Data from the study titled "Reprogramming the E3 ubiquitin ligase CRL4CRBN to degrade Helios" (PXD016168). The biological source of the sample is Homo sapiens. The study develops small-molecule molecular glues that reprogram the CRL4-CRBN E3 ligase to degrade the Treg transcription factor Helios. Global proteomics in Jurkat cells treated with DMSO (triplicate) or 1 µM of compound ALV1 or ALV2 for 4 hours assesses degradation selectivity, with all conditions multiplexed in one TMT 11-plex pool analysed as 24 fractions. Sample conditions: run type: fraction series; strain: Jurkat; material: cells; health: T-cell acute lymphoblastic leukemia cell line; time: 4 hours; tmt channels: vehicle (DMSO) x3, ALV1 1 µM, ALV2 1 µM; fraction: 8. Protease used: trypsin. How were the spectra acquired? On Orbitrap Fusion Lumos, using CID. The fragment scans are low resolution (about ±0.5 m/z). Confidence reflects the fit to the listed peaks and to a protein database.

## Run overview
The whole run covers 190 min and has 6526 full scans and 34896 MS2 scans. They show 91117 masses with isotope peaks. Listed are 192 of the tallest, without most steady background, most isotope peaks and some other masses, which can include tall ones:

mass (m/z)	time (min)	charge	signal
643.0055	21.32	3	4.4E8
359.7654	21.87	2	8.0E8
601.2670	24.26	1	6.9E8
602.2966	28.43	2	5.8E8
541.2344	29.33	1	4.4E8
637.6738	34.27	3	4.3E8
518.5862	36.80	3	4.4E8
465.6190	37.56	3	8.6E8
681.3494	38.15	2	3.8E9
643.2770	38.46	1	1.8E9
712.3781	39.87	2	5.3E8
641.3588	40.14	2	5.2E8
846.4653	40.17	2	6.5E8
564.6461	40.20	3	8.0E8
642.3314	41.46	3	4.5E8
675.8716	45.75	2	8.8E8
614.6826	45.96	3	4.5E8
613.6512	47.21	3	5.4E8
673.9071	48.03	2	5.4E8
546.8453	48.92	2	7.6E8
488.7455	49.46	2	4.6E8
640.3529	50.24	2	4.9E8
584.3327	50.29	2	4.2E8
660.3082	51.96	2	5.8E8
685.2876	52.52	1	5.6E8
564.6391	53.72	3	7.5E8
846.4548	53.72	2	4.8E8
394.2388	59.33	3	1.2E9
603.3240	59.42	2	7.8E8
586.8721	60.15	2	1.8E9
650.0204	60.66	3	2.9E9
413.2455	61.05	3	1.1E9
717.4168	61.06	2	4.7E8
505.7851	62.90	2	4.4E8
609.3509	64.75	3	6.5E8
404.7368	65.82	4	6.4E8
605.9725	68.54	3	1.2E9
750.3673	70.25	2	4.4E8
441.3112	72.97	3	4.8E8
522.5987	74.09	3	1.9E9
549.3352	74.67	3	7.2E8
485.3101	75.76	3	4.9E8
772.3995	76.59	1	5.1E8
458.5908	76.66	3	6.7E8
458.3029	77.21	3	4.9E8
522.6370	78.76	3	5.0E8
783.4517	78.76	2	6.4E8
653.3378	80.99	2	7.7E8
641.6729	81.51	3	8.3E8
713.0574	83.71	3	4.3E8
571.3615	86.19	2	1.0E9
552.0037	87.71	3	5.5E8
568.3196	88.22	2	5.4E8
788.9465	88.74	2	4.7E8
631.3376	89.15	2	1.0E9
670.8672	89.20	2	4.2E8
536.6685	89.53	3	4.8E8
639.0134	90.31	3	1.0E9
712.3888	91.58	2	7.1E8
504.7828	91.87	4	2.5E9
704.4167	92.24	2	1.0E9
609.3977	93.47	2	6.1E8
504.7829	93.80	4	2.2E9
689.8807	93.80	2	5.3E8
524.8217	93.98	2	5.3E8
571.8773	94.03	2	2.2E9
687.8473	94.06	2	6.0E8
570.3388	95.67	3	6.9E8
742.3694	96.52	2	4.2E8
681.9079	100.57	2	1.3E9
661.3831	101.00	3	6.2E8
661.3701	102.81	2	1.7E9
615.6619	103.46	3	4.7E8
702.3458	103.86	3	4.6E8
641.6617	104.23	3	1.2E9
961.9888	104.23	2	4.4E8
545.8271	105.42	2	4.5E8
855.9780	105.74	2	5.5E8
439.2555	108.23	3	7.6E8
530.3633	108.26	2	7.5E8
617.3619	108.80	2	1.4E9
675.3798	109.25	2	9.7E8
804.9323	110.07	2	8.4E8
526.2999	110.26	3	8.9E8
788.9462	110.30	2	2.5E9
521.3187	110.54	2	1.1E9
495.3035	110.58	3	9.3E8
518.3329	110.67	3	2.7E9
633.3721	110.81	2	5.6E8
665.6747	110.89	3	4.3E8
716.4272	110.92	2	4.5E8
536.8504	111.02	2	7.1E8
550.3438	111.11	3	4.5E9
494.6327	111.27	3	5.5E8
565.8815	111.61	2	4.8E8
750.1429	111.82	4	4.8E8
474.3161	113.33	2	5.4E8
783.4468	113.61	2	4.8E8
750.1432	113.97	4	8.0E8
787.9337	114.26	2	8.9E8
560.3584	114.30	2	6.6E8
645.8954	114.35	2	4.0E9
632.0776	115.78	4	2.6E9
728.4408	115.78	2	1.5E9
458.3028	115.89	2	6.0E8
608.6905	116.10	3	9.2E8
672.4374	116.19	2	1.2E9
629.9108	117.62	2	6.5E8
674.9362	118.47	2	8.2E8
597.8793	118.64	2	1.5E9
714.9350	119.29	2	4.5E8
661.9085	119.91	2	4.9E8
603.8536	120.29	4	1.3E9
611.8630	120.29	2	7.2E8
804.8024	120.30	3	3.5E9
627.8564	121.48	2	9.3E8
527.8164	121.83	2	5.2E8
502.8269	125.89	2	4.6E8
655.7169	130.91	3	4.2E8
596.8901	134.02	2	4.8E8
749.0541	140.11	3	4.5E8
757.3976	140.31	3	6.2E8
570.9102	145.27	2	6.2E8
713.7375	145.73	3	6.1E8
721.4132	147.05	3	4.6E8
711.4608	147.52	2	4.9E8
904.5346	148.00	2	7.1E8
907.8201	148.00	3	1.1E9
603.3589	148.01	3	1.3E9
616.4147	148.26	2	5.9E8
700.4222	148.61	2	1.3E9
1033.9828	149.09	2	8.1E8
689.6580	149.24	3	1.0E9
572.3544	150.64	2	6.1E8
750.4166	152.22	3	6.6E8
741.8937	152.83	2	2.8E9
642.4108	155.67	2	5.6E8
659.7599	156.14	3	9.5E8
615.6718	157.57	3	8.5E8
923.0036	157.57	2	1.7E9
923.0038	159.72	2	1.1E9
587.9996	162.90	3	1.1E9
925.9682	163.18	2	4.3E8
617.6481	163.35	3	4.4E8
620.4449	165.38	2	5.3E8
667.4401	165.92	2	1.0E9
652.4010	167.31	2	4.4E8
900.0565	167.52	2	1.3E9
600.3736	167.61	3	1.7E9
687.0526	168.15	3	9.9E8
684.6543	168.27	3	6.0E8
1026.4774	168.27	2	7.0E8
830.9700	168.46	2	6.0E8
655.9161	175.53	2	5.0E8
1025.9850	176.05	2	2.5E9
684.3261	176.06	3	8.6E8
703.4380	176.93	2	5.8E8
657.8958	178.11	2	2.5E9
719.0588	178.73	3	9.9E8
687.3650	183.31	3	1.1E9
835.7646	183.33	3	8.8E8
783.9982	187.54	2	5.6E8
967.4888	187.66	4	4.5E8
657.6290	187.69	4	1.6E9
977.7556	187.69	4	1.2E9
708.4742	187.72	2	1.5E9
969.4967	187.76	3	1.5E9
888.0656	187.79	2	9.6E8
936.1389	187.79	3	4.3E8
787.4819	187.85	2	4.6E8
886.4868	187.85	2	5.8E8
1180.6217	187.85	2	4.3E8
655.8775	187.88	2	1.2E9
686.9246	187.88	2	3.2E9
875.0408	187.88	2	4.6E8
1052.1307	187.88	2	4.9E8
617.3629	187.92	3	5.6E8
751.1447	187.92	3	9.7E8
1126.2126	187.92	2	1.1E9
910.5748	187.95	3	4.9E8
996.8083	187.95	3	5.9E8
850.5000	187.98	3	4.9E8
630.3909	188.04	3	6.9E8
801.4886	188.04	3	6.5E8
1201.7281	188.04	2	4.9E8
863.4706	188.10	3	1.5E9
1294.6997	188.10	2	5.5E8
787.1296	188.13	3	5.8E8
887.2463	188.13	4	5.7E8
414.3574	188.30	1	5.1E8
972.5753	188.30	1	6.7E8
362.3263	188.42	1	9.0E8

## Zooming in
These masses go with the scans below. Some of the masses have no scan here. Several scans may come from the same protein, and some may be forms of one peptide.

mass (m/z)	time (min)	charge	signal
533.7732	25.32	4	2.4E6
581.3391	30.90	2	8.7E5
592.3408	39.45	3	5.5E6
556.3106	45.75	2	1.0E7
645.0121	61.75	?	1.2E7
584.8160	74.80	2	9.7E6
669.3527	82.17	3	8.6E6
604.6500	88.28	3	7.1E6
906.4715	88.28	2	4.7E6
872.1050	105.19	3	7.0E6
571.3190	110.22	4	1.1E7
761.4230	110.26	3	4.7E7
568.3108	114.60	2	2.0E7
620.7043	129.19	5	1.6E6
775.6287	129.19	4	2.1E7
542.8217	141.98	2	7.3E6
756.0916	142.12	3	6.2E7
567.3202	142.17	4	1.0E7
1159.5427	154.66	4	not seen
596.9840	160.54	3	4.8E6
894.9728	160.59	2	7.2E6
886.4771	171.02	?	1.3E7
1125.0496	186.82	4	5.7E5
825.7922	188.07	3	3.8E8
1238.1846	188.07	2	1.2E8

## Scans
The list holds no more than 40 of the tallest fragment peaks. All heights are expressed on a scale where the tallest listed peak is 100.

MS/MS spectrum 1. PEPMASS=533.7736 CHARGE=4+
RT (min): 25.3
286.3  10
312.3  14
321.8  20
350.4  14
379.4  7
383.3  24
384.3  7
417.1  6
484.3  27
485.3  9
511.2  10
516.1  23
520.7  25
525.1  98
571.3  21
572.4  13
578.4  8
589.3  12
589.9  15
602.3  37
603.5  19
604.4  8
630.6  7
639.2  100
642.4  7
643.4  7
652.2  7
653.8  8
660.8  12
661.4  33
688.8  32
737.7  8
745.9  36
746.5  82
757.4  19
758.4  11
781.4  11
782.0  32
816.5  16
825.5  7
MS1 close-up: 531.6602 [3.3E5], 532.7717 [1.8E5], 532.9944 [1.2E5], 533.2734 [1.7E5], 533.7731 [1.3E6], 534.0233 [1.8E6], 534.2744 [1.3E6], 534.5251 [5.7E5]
Possible identities: {"(tmt)-EENPLNHNVVDASTAHR": "very high, 99%"}
Protein: BCL-6 corepressor (BCOR, Q6W2J9)
Interpreted peaks: y(5)(2+) or y(8)(3+) 286.3; y(2) 312.3; y(6)(2+) 321.8; y(7)(2+) 379.4; y(3) 383.3; y(3) 13C 384.3; y(4) 484.3; y(4) 13C 485.3; y(14)(3+) 511.2; y(5) 571.3; b(8)(2+) 589.3; b(3) 602.3; b(3) 13C 603.5; b(9)(2+) 639.2; y(6) 642.4; y(12)(2+) 660.8; b(10)(2+) 688.8; b(11)(2+) 745.9; y(7) 757.4; y(7) 13C 758.4; b(12)(2+) 781.4

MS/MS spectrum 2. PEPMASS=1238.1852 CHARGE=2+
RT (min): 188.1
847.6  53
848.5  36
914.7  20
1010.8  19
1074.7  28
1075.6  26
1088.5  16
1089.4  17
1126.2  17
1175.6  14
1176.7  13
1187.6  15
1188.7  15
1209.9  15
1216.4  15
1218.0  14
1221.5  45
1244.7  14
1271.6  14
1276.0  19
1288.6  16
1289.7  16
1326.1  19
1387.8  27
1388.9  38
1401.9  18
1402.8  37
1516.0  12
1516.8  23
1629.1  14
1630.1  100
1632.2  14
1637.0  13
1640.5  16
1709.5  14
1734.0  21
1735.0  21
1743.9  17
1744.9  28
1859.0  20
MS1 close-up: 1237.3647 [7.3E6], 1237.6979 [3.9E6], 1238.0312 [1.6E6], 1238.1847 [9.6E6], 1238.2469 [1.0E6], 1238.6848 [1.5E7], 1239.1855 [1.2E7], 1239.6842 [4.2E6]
Possible identities: {"(tmt)-IQFNDLQSLLC(cam)ATLQNVLR": "very high, 99%"}
Protein: Importin subunit beta-1 (KPNB1, Q14974)
Interpreted peaks: b(5) 847.6; b(5) 13C 848.5; y(8) 914.7; y(9) 1074.7; b(7) 1088.5; b(8) 1175.6; b(8) 13C 1176.7; y(10) 1187.6; b(9)-NH3 1271.6; b(9) 1288.6; y(12) 1387.8; b(10) 1401.9; y(13) 1516.0; y(14) 1629.1; b(13) 1734.0; b(13) 13C 1735.0; y(15) 1743.9

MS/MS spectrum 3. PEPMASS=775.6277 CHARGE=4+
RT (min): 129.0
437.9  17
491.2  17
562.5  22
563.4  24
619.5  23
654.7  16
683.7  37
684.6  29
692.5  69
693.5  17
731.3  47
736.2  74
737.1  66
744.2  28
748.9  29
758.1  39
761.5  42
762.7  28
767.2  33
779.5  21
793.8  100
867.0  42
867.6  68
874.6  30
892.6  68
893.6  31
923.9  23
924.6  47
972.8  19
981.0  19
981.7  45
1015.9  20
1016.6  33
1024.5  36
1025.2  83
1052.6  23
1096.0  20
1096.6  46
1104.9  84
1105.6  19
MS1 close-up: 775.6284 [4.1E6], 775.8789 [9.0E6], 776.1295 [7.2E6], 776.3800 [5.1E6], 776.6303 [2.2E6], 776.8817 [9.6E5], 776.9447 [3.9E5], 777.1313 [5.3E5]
Possible identities: {"(tmt)-AYVESIC(cam)SNNFDSFLHETHENK(tmt)": "very high, 99%"}
Protein: Zinc finger CCCH-type antiviral protein 1 (ZC3HAV1, Q7Z2W4)
Interpreted peaks: y(7)(2+) 562.5; b(3) 563.4; y(3) 619.5; y(14)(3+) 654.7; y(15)(3+) 683.7; b(4) or y(9)(2+) 692.5; b(11)-H2O(2+) 748.9; b(11)(2+) 758.1; b(5) 779.5; y(11)(2+) 793.8; y(12)(2+) 867.0; b(6)-H2O 874.6; b(6) 892.6; b(6) 13C 893.6; y(14)(2+) 981.0; y(15)(2+) 1024.5; b(7) 1052.6; y(16)(2+) 1104.9; y(7)-H2O 1105.6

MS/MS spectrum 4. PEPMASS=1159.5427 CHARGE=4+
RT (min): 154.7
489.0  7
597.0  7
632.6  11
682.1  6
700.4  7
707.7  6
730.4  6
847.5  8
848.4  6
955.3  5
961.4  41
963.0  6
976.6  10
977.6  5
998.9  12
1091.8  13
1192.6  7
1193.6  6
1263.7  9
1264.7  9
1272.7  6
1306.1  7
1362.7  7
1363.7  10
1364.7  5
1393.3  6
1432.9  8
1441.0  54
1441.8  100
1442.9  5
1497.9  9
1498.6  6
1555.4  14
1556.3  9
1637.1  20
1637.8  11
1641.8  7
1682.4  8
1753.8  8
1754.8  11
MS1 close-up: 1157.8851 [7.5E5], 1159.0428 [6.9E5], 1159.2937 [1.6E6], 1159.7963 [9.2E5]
Possible identities: {"(tmt)-LQDNFETDAVYDLPSSSEDQLLEHAEGQPVAC(cam)N(deam)GHC(cam)K(tmt) as its M+2 isotope": "high, 85%"}
Protein: m7GpppN-mRNA hydrolase (DCP2, Q8IU60)
Interpreted peaks: b(8)(2+) 597.0; b(9)(2+) 632.6; b(4) 700.4; y(4) 730.4; b(5) 847.5; b(6) 976.6; b(6) 13C 977.6; y(25)(3+) 998.9; b(8) 1192.6; b(8) 13C 1193.6; b(9) 1263.7; b(9) 13C 1264.7; y(9) 1272.7; b(10) 1362.7; y(24)(2+) 1441.0; b(13) 1753.8; b(13) 13C 1754.8

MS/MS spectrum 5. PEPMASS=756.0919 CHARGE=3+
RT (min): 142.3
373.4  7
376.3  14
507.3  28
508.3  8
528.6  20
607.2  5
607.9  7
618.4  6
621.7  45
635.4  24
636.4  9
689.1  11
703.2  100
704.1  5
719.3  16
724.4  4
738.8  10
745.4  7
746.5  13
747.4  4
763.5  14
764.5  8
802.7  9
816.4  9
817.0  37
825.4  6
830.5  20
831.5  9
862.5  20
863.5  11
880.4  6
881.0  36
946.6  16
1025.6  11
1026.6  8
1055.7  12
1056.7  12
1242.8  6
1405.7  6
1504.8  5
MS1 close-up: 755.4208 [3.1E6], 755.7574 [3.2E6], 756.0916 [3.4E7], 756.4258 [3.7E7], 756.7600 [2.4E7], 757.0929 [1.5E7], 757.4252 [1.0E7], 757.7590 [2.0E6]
Possible identities: {"(tmt)-RPTFVPQWYVQQMK(tmt)": "very high, 99%"}
Protein: Zinc finger CCCH-type antiviral protein 1 (ZC3HAV1, Q7Z2W4)
Interpreted peaks: y(1) 376.3; y(2) 507.3; y(2) 13C 508.3; b(7)(2+) 528.6; y(3)-NH3 618.4; b(8)(2+) 621.7; y(3) 635.4; y(3) 13C 636.4; b(9)(2+) 703.2; y(9)(2+) 719.3; y(4)-H2O 745.4; y(4)-NH3 746.5; y(4)-NH3 13C 747.4; y(4) 763.5; y(4) 13C 764.5; b(11)(2+) 816.4; b(5) 830.5; b(5) 13C 831.5; y(5) 862.5; y(5) 13C 863.5; b(12)(2+) 880.4; y(6) 1025.6; y(6) 13C 1026.6; b(7) 1055.7

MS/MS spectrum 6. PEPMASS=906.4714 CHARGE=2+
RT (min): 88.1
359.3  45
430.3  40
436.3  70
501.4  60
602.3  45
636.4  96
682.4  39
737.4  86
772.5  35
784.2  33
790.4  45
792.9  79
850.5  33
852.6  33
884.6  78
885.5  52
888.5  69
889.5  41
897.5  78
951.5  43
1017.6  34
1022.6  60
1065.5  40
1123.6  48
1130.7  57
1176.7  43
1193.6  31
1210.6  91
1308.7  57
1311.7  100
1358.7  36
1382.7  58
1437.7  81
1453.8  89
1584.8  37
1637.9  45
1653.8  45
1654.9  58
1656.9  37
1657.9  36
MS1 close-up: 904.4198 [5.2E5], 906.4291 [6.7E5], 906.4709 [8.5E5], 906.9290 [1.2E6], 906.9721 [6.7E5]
Possible identities: {"(tmt)-EAATSTLGGLGFSSER": "very high, 99%"}
Protein: BCL-6 corepressor (BCOR, Q6W2J9)
Interpreted peaks: b(1) 359.3; b(2) 430.3; b(3) 501.4; b(4) 602.3; y(6) 682.4; b(6)-H2O 772.5; b(6) 790.4; y(8) 852.6; precursor-H2O(2+) 897.5; b(9) 1017.6; y(10) 1022.6; y(11) 1123.6; b(10) 1130.7; y(12) 1210.6; y(13) 1311.7; y(14) 1382.7; y(15) 1453.8; b(15) 1637.9

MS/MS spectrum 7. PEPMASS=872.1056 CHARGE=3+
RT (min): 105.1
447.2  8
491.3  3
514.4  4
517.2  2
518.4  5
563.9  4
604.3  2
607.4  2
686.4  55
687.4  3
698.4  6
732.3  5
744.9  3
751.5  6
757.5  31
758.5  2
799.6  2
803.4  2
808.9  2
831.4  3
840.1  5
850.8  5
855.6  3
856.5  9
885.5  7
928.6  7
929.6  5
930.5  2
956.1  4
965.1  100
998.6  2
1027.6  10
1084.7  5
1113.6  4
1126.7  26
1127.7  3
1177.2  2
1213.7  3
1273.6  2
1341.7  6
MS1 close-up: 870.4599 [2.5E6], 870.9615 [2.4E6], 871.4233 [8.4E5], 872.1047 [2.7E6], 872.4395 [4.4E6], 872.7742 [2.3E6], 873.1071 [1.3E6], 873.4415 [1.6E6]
Possible identities: {"(tmt)-EEPITEVVSQC(cam)DLQAPAAGQSR": "very high, 99%"}
Protein: Retroelement silencing factor 1 (RESF1, Q9HCM1)
Interpreted peaks: y(4) 447.2; y(5) 518.4; y(7) 686.4; y(7) 13C 687.4; b(4) 698.4; y(14)(2+) 744.9; b(11)(2+) 751.5; y(8) 757.5; y(8) 13C 758.5; b(5) 799.6; b(12)(2+) 808.9; b(13)-H2O(2+) 856.5; y(9) 885.5; b(6) 928.6; b(15)-H2O(2+) 956.1; b(15)(2+) 965.1; y(10) 998.6; b(7) 1027.6; b(18)(2+) 1084.7; y(11) 1113.6; b(8) 1126.7; b(8) 13C 1127.7; b(20)(2+) 1177.2; b(9) 1213.7; y(12) 1273.6; b(10) 1341.7

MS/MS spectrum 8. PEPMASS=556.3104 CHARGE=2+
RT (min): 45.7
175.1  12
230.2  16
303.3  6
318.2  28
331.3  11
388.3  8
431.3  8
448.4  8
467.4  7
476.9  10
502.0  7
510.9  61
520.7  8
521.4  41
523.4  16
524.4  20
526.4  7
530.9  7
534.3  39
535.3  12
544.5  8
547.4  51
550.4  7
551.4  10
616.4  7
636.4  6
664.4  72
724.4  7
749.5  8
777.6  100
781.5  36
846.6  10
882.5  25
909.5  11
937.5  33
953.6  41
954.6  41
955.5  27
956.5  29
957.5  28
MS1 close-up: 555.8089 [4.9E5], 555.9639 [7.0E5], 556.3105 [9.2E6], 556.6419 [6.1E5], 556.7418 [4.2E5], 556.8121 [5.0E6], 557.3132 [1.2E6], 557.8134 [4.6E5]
Possible identities: {"(tmt)-TGYLIC(cam)R": "very high, 99%"}
Protein: RNA/RNP complex-1-interacting phosphatase (DUSP11, O75319)
Interpreted peaks: y(1) 175.1; a(1) 303.3; y(2)-NH3 318.2; b(1) 331.3; b(2) 388.3; y(3)-NH3 431.3; y(3) 448.4; a(3) 523.4; precursor-H2O(2+) 547.4; b(3) 551.4; a(4) 636.4; b(4) 664.4; y(5) 724.4; a(5) 749.5; b(5) 777.6; y(6) 781.5; a(6) 909.5; b(6) 937.5

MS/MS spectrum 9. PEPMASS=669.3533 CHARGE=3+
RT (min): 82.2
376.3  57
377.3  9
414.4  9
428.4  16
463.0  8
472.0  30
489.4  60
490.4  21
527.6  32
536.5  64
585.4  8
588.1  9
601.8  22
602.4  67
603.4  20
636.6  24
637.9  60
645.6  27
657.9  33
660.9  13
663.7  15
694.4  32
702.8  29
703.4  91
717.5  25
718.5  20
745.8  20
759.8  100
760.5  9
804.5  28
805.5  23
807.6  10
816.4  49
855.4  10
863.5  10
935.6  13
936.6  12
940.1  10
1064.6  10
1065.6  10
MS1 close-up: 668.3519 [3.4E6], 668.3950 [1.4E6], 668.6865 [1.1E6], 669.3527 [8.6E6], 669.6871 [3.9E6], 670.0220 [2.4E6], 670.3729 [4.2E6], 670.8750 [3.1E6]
Possible identities: {"(tmt)-PYNNHSEMSDLLK(tmt)": "very high, 99%"}
Protein: m7GpppN-mRNA hydrolase (DCP2, Q8IU60)
Interpreted peaks: y(1) 376.3; y(1) 13C 377.3; b(5)(2+) 428.4; b(6)(2+) 472.0; y(2) 489.4; b(7)(2+) 536.5; y(3)-NH3 585.4; b(8)(2+) 601.8; y(3) 602.4; y(3) 13C 603.4; b(9)(2+) 645.6; precursor-H2O(3+) 663.7; b(10)(2+) 702.8; y(4) 717.5; b(11)(2+) 759.8; y(5) 804.5; b(5) 855.4; y(6) 935.6; y(7) 1064.6

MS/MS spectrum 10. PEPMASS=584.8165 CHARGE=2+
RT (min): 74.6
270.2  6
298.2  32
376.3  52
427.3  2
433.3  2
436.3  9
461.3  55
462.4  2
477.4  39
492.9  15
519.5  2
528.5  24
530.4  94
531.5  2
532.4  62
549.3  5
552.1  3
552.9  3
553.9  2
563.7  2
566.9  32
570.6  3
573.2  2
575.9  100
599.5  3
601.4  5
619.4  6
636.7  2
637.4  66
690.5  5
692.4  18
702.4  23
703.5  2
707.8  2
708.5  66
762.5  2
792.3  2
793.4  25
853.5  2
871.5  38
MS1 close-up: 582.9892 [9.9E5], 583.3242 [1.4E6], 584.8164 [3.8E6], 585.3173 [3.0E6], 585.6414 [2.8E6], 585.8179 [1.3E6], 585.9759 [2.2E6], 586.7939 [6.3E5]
Possible identities: {"(ac)-AALYAC(cam)TK(tmt)": "very high, 99%"}
Protein: Protein FAM76A (FAM76A, Q8TAV0)
Interpreted peaks: a(3) 270.2; b(3) 298.2; y(1) 376.3; y(5)-H2O(2+) 427.3; a(4) 433.3; y(5)(2+) 436.3; b(4) 461.3; b(4) 13C 462.4; y(2) 477.4; y(6)(2+) 492.9; y(7)-H2O(2+) 519.5; y(7)(2+) 528.5; b(5) 532.4; precursor-H2O(2+) 575.9; y(3)-H2O 619.4; y(3) 637.4; y(4)-H2O 690.5; b(6) 692.4; y(4) 708.5; b(7) 793.4; y(5)-H2O 853.5; y(5) 871.5

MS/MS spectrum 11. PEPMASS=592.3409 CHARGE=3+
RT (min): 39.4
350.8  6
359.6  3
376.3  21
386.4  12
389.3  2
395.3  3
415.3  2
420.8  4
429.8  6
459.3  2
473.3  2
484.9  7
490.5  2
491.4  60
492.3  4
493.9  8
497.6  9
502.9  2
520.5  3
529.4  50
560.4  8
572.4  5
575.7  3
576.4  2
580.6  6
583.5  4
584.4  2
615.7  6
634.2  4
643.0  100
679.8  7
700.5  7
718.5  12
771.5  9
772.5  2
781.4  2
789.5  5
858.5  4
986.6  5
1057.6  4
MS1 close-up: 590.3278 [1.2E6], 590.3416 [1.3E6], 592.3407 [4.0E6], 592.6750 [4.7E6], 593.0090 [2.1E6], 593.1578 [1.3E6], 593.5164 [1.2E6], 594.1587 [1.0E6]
Possible identities: {"(tmt)-TLQQASQAQVDK(tmt)": "very high, 99%"}
Protein: Importin subunit beta-1 (KPNB1, Q14974)
Interpreted peaks: y(1) 376.3; b(5)(2+) or y(5)-H2O(2+) 386.4; y(5)(2+) 395.3; b(6)-H2O(2+) 420.8; b(6)(2+) 429.8; y(6)(2+) 459.3; y(2)-H2O 473.3; b(7)-H2O(2+) 484.9; y(2) 491.4; y(2) 13C 492.3; b(7)(2+) or y(7)-H2O(2+) 493.9; y(7)(2+) 502.9; b(8)(2+) 529.4; b(10)(2+) 643.0; y(4) 718.5; b(5) 771.5; y(5) 789.5; b(6) 858.5; b(7) 986.6; b(8) 1057.6

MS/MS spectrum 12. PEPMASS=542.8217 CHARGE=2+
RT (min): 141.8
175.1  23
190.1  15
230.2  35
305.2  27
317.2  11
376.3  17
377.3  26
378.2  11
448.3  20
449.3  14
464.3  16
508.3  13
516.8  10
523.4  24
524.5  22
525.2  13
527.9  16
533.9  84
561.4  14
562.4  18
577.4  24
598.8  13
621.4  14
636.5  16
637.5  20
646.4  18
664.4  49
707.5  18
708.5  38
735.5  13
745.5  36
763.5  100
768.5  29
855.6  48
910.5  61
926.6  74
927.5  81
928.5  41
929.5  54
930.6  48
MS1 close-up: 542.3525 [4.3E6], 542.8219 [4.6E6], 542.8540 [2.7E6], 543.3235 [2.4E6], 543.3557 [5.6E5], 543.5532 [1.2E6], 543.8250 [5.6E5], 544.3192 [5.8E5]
Possible identities: {"(tmt)-SFLSVFR": "very high, 99%"}
Protein: Cell cycle checkpoint control protein RAD9A (RAD9A, Q99638) (or a close relative)
Interpreted peaks: y(1) 175.1; y(2)-NH3 305.2; b(1) 317.2; b(2) 464.3; y(4) 508.3; precursor-H2O(2+) 533.9; b(3) 577.4; y(5) 621.4; a(4) 636.5; b(4)-H2O 646.4; b(4) 664.4; a(5) 735.5; b(5)-H2O 745.5; b(5) 763.5; y(6) 768.5; b(6) 910.5

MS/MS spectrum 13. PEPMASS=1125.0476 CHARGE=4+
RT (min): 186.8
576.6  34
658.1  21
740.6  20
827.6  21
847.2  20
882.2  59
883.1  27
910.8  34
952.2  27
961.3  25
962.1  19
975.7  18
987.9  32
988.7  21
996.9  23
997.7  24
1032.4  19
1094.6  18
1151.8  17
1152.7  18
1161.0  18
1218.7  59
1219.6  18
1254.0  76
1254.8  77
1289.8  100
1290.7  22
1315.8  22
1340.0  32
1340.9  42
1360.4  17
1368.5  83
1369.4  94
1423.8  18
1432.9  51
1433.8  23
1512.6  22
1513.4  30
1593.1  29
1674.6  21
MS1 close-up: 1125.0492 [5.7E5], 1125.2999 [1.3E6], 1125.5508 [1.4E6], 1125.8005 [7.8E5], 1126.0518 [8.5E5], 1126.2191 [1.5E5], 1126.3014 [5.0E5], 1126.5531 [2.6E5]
Possible identities: {"(tmt)-IHFISPNIYC(cam)C(cam)GAGTAADTDM(ox)TTQLISSNLELHSLSTGR": "high, 90%"}
Protein: Proteasome subunit beta type-7 (PSMB7, Q99436)
Interpreted peaks: b(8)(2+) 576.6; b(9)(2+) 658.1; b(4) or y(20)(3+) 740.6; b(5) 827.6; b(13)(2+) 882.2; b(14)(2+) 910.8; b(15)(2+) 961.3; b(16)(2+) 996.9; b(17)(2+) 1032.4; y(10)-H2O 1094.6; b(8) or y(21)-H2O(2+) 1151.8; y(21)(2+) 1161.0; y(23)(2+) 1254.0; y(25)(2+) or y(37)(3+) 1340.0; b(35)(3+) 1360.4; y(26)(2+) 1368.5; y(29)(2+) 1512.6; b(27)(2+) 1593.1

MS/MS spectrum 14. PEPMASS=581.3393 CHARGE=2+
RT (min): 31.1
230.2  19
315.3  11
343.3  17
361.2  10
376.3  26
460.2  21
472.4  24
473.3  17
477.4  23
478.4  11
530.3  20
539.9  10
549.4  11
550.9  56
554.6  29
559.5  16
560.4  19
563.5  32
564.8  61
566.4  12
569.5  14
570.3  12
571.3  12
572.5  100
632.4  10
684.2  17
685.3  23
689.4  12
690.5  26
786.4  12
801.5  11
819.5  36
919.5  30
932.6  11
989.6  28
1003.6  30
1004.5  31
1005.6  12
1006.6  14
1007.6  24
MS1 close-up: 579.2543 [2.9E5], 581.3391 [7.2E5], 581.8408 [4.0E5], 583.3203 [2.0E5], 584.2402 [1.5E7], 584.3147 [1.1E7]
Possible identities: {"(tmt)-LDLLTSDR": "low, 50%", "(tmt)-IEVLMNGR as its M+1 isotope": "very low, 10%"}
More than one sequence is compatible with the scan.
Protein: Enkurin domain-containing protein 1 (ENKD1, Q9H0I2), if the peptide is right
Interpreted peaks (first sequence): a(1) 315.3; b(1) 343.3; y(4)-H2O 460.2; precursor-H2O(2+) 572.5; y(7) 819.5

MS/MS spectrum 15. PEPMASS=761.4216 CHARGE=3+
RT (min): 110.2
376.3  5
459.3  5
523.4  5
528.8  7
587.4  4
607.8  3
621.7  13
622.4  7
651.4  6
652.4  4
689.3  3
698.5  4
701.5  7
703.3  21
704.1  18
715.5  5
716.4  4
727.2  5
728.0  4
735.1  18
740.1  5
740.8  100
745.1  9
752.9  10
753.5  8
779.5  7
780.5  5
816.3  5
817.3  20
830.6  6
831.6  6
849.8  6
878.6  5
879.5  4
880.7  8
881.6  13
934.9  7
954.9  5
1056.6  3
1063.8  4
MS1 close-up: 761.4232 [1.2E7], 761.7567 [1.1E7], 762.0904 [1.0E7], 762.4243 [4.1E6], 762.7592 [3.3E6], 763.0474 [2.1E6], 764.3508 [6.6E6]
Against scan 5, this peptide measures about 15.99 Da heavier. Recurring here: that scan's b(5), b(8)(2+), b(9)(2+), b(12)(2+) and y(1). Moved by the same mass, divided by the ion's charge: that scan's y(2) to 523.4, y(3) to 651.4, y(4) to 779.5, y(5) to 878.6, y(9)(2+) to 727.2.
Possible identities: {"(tmt)-RPTFVPQWYVQQM(ox)K(tmt)": "very high, 99%"}
Protein: Zinc finger CCCH-type antiviral protein 1 (ZC3HAV1, Q7Z2W4)
Interpreted peaks: y(1) 376.3; y(2) 523.4; b(8)(2+) 621.7; y(3) 651.4; b(9)(2+) 703.3; y(9)(2+) 727.2; b(10)(2+) 752.9; y(4) 779.5; b(5) 830.6; y(5) 878.6; b(12)(2+) 880.7

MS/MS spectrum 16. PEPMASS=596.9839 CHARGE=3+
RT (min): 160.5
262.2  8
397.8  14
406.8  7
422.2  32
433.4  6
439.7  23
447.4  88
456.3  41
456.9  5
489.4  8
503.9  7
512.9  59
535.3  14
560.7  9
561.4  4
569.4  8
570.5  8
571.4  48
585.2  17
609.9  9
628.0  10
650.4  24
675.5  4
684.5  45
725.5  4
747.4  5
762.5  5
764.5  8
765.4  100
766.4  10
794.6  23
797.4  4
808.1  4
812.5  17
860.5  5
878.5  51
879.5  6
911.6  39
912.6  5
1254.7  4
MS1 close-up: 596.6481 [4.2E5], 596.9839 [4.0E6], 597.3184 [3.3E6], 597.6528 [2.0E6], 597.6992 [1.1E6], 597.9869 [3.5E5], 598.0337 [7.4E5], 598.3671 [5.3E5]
Possible identities: {"(tmt)-VEIPGSVLDDLC(cam)SR": "very high, 99%"}
Protein: m7GpppN-mRNA hydrolase (DCP2, Q8IU60)
Interpreted peaks: y(2) 262.2; b(6)(2+) 406.8; y(3) 422.2; y(7)(2+) 439.7; b(7)-H2O(2+) 447.4; b(7)(2+) 456.3; y(8)(2+) 489.4; b(8)-H2O(2+) 503.9; b(8)(2+) 512.9; y(4) 535.3; b(3) 571.4; y(11)(2+) 609.9; b(10)(2+) 628.0; y(5) 650.4; b(11)-H2O(2+) 675.5; b(11)(2+) 684.5; b(5) 725.5; y(6)-H2O 747.4; b(12)(2+) 764.5; y(6) 765.4; y(6) 13C 766.4; b(6)-H2O 794.6; b(13)(2+) 808.1; b(6) 812.5; y(7)-H2O 860.5; y(7) 878.5; y(7) 13C 879.5; b(7) 911.6; b(7) 13C 912.6; b(10) 1254.7

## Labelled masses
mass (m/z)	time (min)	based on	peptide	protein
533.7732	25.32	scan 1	(tmt)-EENPLNHNVVDASTAHR	BCOR
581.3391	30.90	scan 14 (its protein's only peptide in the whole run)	(tmt)-LDLLTSDR (uncertain)	ENKD1, if the peptide is right (rests on one peptide)
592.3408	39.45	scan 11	(tmt)-TLQQASQAQVDK(tmt)	KPNB1
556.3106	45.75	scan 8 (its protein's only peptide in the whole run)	(tmt)-TGYLIC(cam)R	DUSP11 (rests on one peptide)
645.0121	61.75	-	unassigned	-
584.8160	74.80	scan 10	(ac)-AALYAC(cam)TK(tmt)	FAM76A
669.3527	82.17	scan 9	(tmt)-PYNNHSEMSDLLK(tmt)	DCP2
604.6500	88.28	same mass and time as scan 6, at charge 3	(tmt)-EAATSTLGGLGFSSER	BCOR
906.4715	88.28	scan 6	(tmt)-EAATSTLGGLGFSSER	BCOR
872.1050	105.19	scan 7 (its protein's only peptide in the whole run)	(tmt)-EEPITEVVSQC(cam)DLQAPAAGQSR	RESF1 (rests on one peptide)
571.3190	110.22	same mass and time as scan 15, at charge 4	(tmt)-RPTFVPQWYVQQM(ox)K(tmt)	ZC3HAV1
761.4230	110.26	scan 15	(tmt)-RPTFVPQWYVQQM(ox)K(tmt)	ZC3HAV1
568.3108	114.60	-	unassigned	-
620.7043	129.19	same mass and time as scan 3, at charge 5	(tmt)-AYVESIC(cam)SNNFDSFLHETHENK(tmt)	ZC3HAV1
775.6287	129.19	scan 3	(tmt)-AYVESIC(cam)SNNFDSFLHETHENK(tmt)	ZC3HAV1
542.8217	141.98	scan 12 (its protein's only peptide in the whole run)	(tmt)-SFLSVFR	RAD9A (or a close relative) (rests on one peptide)
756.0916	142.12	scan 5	(tmt)-RPTFVPQWYVQQMK(tmt)	ZC3HAV1
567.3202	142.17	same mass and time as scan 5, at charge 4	(tmt)-RPTFVPQWYVQQMK(tmt)	ZC3HAV1
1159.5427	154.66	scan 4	(tmt)-LQDNFETDAVYDLPSSSEDQLLEHAEGQPVAC(cam)N(deam)GHC(cam)K(tmt) as its M+2 isotope	DCP2
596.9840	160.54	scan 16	(tmt)-VEIPGSVLDDLC(cam)SR	DCP2
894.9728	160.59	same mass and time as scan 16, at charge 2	(tmt)-VEIPGSVLDDLC(cam)SR	DCP2
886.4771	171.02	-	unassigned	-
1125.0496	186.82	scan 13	(tmt)-IHFISPNIYC(cam)C(cam)GAGTAADTDM(ox)TTQLISSNLELHSLSTGR	PSMB7
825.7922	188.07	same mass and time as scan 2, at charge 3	(tmt)-IQFNDLQSLLC(cam)ATLQNVLR	KPNB1
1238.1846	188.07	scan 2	(tmt)-IQFNDLQSLLC(cam)ATLQNVLR	KPNB1

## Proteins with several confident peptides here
- Scans 1 and 6: 2 peptides of BCL-6 corepressor (BCOR, Q6W2J9). These scans cover residues 47-63 and 103-118 of its 1755 residues.
- Scans 2 and 11: 2 peptides of Importin subunit beta-1 (KPNB1, Q14974). These scans cover residues 575-593 and 738-749 of its 876 residues.
- Scans 3, 5 and 15: 2 peptides of Zinc finger CCCH-type antiviral protein 1 (ZC3HAV1, Q7Z2W4). These scans cover residues 682-695 and 792-813 of its 902 residues.
- Scans 4, 9 and 16: 3 peptides of m7GpppN-mRNA hydrolase (DCP2, Q8IU60). These scans cover residues 6-19, 300-312 and 360-396 of its 420 residues.